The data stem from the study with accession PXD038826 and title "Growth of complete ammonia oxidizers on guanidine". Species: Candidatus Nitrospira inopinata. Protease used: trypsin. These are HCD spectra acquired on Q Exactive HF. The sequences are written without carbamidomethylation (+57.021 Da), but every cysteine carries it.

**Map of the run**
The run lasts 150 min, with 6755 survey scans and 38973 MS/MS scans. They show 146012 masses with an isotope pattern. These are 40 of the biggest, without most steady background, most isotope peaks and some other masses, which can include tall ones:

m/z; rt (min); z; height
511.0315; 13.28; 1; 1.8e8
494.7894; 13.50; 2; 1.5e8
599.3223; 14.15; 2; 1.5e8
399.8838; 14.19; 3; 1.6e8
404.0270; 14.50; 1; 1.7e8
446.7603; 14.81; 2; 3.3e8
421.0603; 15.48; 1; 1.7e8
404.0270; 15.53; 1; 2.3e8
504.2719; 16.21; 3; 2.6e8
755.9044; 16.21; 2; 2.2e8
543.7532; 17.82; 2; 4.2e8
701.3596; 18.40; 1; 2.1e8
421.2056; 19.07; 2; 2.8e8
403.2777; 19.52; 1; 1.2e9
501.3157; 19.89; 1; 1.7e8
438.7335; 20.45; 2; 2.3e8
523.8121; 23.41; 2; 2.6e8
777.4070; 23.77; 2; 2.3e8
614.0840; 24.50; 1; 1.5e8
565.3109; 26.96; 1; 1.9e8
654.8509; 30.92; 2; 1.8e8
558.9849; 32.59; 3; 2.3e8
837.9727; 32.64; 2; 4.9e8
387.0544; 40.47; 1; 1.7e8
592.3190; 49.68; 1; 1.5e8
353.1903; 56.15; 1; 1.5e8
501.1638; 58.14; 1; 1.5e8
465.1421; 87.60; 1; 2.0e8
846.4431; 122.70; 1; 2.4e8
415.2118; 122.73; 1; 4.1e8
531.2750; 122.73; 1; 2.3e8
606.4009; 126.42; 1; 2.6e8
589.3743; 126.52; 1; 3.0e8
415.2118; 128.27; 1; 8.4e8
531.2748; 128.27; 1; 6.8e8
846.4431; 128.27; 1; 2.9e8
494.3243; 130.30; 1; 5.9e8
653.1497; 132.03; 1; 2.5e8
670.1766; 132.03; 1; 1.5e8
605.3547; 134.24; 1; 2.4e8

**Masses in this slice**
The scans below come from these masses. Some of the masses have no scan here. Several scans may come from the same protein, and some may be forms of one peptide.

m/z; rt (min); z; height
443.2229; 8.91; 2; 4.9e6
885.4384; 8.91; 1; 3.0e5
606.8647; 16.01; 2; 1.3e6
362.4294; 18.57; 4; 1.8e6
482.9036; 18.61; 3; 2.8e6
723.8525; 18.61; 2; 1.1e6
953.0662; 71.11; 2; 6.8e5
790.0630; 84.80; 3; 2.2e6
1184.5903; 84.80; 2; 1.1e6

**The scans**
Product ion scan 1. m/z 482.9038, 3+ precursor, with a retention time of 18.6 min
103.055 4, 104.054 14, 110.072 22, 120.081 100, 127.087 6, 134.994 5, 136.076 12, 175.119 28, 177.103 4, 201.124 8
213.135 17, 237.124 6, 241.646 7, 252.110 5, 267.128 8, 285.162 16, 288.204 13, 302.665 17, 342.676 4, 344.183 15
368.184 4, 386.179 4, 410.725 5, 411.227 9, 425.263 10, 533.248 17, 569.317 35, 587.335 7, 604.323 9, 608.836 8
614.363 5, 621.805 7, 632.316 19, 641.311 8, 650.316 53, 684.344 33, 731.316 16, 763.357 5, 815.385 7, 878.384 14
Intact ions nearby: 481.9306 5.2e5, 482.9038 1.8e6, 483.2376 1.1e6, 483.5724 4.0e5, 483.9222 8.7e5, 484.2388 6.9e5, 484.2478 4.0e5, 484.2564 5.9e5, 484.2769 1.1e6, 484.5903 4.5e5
ID: FGGRDVMDSGHLR (99%)
What each peak is: 104.054 immonium M | 110.072 immonium H | 120.081 immonium F | 175.119 y1 | 177.103 a2 | 213.135 y3^2 | 241.646 y4^2 | 267.128 b5^2 | 285.162 y5^2 | 288.204 y2 | 342.676 y6^2 | 386.179 int. GGRD | 425.263 y3 | 533.248 b5 | 569.317 y5 | 604.323 a6 | 621.805 y11^2 | 632.316 b6 | 641.311 y12-18^2 | 650.316 y12^2 | 684.344 y6 | 763.357 b7 | 815.385 y7 | 878.384 b8

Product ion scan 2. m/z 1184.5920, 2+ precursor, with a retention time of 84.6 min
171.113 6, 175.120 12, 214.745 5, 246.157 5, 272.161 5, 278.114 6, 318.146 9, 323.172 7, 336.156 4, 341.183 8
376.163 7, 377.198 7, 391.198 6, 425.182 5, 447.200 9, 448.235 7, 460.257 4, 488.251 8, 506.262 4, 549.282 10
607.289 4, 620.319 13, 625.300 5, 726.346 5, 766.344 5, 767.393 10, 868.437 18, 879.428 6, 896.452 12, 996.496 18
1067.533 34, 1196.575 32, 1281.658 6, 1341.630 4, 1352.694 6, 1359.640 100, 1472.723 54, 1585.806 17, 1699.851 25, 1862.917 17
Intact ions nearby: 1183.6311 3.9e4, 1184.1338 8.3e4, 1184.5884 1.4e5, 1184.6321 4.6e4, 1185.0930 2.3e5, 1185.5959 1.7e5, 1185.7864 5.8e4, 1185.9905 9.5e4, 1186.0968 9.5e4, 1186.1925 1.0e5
ID: AVTSFYNLIYEAQTFATAMAR (99%)
What each peak is: 171.113 b2 | 175.120 y1 | 246.157 y2 | 272.161 b3 | 278.114 int. YN | 318.146 int. TSF-18 | 336.156 int. TSF | 341.183 b4-18 | 377.198 y3 | 391.198 int. YNL | 425.182 int. FYN | 448.235 y4 | 488.251 b5-18 | 506.262 b5 | 549.282 y5 | 620.319 y6 | 766.344 b7-17 | 767.393 y7 | 868.437 y8 | 879.428 b8-17 | 896.452 b8 | 996.496 y9 | 1067.533 y10 | 1196.575 y11 | 1341.630 y12-18 | 1359.640 y12 | 1472.723 y13 | 1585.806 y14 | 1699.851 y15 | 1862.917 y16

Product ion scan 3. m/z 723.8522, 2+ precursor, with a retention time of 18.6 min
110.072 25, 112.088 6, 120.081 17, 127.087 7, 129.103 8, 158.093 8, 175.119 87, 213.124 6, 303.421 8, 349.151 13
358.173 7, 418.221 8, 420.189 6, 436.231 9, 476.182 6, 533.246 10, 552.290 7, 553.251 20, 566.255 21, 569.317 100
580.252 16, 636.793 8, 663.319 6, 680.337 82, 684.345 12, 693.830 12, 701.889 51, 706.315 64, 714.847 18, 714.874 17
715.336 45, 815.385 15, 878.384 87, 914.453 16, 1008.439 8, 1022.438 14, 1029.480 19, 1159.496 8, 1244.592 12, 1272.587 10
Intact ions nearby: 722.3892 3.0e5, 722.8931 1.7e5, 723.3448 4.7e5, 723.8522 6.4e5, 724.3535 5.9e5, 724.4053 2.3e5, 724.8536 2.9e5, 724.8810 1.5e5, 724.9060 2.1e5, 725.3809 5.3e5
Same neutral mass as scan 1, in a different charge state and at about the same time. The peaks in common include scan 1's b5, b8, y1, y5, y6 and y7.
ID: FGGRDVMDSGHLR (99%)
What each peak is: 110.072 immonium H | 112.088 immonium R-17 | 120.081 immonium F | 158.093 y1-17 | 175.119 y1 | 418.221 b4 | 533.246 b5 | 552.290 y5-17 | 569.317 y5 | 580.252 b11^2 | 636.793 b12^2 | 684.345 y6 | 714.847 precursor-18^2 | 715.336 precursor-17^2 | 815.385 y7 | 878.384 b8 | 914.453 y8 | 1022.438 b10 | 1029.480 y9 | 1159.496 b11 | 1244.592 a12 | 1272.587 b12

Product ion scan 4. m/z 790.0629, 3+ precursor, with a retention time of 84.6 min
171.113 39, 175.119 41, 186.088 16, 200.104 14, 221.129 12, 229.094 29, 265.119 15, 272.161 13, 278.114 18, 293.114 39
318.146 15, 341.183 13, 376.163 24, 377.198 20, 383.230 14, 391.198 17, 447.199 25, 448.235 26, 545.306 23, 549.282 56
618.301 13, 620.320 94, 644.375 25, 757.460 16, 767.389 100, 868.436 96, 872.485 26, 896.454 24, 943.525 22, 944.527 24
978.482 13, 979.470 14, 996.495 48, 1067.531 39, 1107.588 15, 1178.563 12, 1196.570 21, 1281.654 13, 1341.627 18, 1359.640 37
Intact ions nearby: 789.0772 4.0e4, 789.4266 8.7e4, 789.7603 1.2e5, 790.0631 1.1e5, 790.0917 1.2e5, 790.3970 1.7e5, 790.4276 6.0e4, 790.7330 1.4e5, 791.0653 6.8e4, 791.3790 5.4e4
The same neutral mass as scan 2, in a different charge state and at about the same time. The peaks in common include that scan's y5, y6, y7, y8, y9, y10, y11 and y12.
ID: AVTSFYNLIYEAQTFATAMAR (99%)
What each peak is: 171.113 b2 | 175.119 y1 | 200.104 int. AQ | 265.119 int. YE-28 | 272.161 b3 | 278.114 int. YN | 293.114 int. YE | 341.183 b4-18 | 377.198 y3 | 391.198 int. YNL | 448.235 y4 | 549.282 y5 | 620.320 y6 | 767.389 y7 | 868.436 y8 | 896.454 b8 | 978.482 y9-18 | 979.470 y9-17 | 996.495 y9 | 1067.531 y10 | 1178.563 y11-18 | 1196.570 y11 | 1341.627 y12-18 | 1359.640 y12

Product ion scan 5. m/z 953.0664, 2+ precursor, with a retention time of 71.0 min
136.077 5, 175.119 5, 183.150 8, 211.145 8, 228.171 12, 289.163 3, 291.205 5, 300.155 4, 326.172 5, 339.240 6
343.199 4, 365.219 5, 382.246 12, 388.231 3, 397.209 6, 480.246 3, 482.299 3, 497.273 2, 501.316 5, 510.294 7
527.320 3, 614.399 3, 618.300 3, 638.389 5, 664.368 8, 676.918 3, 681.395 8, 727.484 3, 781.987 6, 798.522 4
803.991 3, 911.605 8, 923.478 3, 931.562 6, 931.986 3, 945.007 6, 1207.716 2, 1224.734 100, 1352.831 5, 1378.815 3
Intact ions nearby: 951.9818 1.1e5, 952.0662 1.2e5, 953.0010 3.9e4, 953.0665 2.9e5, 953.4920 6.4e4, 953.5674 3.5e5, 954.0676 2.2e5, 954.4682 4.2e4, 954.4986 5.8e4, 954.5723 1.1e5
ID: LADPLK[+43.0058]PTDLALLLVNR (80%) / [+43.0058]-LADPLKPTDLALLLVNR (10%)
What each peak is under the best match: 175.119 y1 | 183.150 int. PL-28 | 211.145 int. PL | 289.163 y2 | 300.155 b3 | 326.172 int. DPL | 382.246 int. PLK[+43.0058] | 388.231 y3 | 397.209 b4 | 482.299 a5 | 497.273 int. DPLK[+43.0058] | 501.316 y4 | 510.294 b5 | 614.399 y5 | 664.368 b6-17 | 681.395 b6 | 727.484 y6 | 798.522 y7 | 911.605 y8 | 1207.716 y11-17 | 1224.734 y11 | 1378.815 y12-17

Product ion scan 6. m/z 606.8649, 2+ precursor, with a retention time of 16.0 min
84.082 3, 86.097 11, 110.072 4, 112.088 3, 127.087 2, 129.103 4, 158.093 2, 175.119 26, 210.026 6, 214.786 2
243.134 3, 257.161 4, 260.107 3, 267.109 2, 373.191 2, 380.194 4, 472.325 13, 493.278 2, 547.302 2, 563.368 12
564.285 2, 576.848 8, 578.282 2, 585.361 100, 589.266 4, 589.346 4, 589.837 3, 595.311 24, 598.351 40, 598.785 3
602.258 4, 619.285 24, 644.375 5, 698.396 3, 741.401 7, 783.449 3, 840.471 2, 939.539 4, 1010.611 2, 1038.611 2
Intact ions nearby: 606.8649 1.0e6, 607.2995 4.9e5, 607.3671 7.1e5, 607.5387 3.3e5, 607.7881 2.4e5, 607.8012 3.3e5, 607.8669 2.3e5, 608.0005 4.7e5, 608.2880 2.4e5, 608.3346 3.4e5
ID: AGLK[+43.0058]RGDVVVR (60%) / [+43.0058]-AGLKRGDVVVR (30%)
What each peak is under the best match: 86.097 immonium L/I | 112.088 immonium R-17 | 158.093 y1-17 | 175.119 y1 | 257.161 y2-17 | 472.325 y4 | 598.351 precursor-17^2 | 644.375 y6 | 741.401 b7 | 783.449 y7-17 | 840.471 b8 | 939.539 b9 | 1010.611 a10 | 1038.611 b10

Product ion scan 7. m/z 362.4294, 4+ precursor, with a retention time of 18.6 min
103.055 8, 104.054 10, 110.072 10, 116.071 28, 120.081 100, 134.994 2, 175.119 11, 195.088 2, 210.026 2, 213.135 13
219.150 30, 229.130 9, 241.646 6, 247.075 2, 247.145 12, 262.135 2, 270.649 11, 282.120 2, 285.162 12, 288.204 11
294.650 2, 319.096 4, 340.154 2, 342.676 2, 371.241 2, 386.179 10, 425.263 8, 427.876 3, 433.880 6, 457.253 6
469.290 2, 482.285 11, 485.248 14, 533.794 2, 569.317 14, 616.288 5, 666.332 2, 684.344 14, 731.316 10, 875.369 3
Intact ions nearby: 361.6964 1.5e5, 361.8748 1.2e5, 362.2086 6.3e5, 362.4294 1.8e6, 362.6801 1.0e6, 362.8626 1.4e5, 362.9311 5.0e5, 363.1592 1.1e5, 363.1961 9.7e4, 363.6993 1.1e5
Same neutral mass as scan 1, at another charge and at about the same time. Recurring here: scan 1's y2, y3, y3^2, y4^2, y5, y5^2, y6 and y6^2.
ID: FGGRDVMDSGHLR (99%)
What each peak is: 104.054 immonium M | 110.072 immonium H | 120.081 immonium F | 175.119 y1 | 195.088 int. GH | 213.135 y3^2 | 241.646 y4^2 | 247.075 int. MD | 282.120 int. SGH | 285.162 y5^2 | 288.204 y2 | 342.676 y6^2 | 386.179 int. GGRD | 425.263 y3 | 433.880 y12^3 | 482.285 y4 | 569.317 y5 | 666.332 y6-18 | 684.344 y6

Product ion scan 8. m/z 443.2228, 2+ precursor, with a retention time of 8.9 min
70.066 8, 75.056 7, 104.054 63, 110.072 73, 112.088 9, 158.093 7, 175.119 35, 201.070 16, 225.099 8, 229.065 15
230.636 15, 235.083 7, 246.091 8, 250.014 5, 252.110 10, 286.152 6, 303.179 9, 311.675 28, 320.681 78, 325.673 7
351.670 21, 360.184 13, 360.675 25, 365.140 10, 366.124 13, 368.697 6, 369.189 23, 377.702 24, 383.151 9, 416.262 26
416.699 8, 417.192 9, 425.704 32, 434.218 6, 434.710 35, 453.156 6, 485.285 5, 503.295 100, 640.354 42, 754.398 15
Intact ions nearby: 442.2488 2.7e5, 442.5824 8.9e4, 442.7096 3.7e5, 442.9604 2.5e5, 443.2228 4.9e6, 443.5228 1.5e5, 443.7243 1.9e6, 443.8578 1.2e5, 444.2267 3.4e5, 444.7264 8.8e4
ID: MNHSLQR (99%)
What each peak is: 104.054 immonium M | 110.072 immonium H | 112.088 immonium R-17 | 158.093 y1-17 | 175.119 y1 | 225.099 int. HS | 229.065 b2-17 | 246.091 b2 | 252.110 int. NH | 286.152 y2-17 | 303.179 y2 | 311.675 y5-18^2 | 320.681 y5^2 | 365.140 b3-18 | 366.124 b3-17 | 368.697 y6-18^2 | 369.189 y6-17^2 | 377.702 y6^2 | 383.151 b3 | 416.262 y3 | 434.218 precursor-18^2 | 434.710 precursor-17^2 | 453.156 b4-17 | 485.285 y4-18 | 503.295 y4 | 640.354 y5 | 754.398 y6

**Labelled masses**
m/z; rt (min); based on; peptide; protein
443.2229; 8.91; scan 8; MNHSLQR; Uncharacterized protein (A0A0S4KN20)
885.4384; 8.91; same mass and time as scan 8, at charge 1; MNHSLQR; Uncharacterized protein (A0A0S4KN20)
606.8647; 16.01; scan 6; AGLK[+43.0058]RGDVVVR (site uncertain); htrA
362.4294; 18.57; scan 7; FGGRDVMDSGHLR; htrA
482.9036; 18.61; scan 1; FGGRDVMDSGHLR; htrA
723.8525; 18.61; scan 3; FGGRDVMDSGHLR; htrA
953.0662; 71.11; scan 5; LADPLK[+43.0058]PTDLALLLVNR (site uncertain); htrA
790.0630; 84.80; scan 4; AVTSFYNLIYEAQTFATAMAR; Uncharacterized protein (A0A0S4KN20)
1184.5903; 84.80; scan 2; AVTSFYNLIYEAQTFATAMAR; Uncharacterized protein (A0A0S4KN20)

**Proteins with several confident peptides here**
- Scans 1, 3, 5, 6 and 7: 3 peptides of Putative periplasmic serine endoprotease DegP-like (htrA, A0A0S4KPW7, Candidatus Nitrospira). These scans cover residues 332-355 and 471-487 of its 499 residues.
- Scans 2, 4 and 8: 2 peptides of Uncharacterized protein (NITINOP_0868, A0A0S4KN20, Candidatus Nitrospira). These scans cover residues 1-28 of its 122 residues.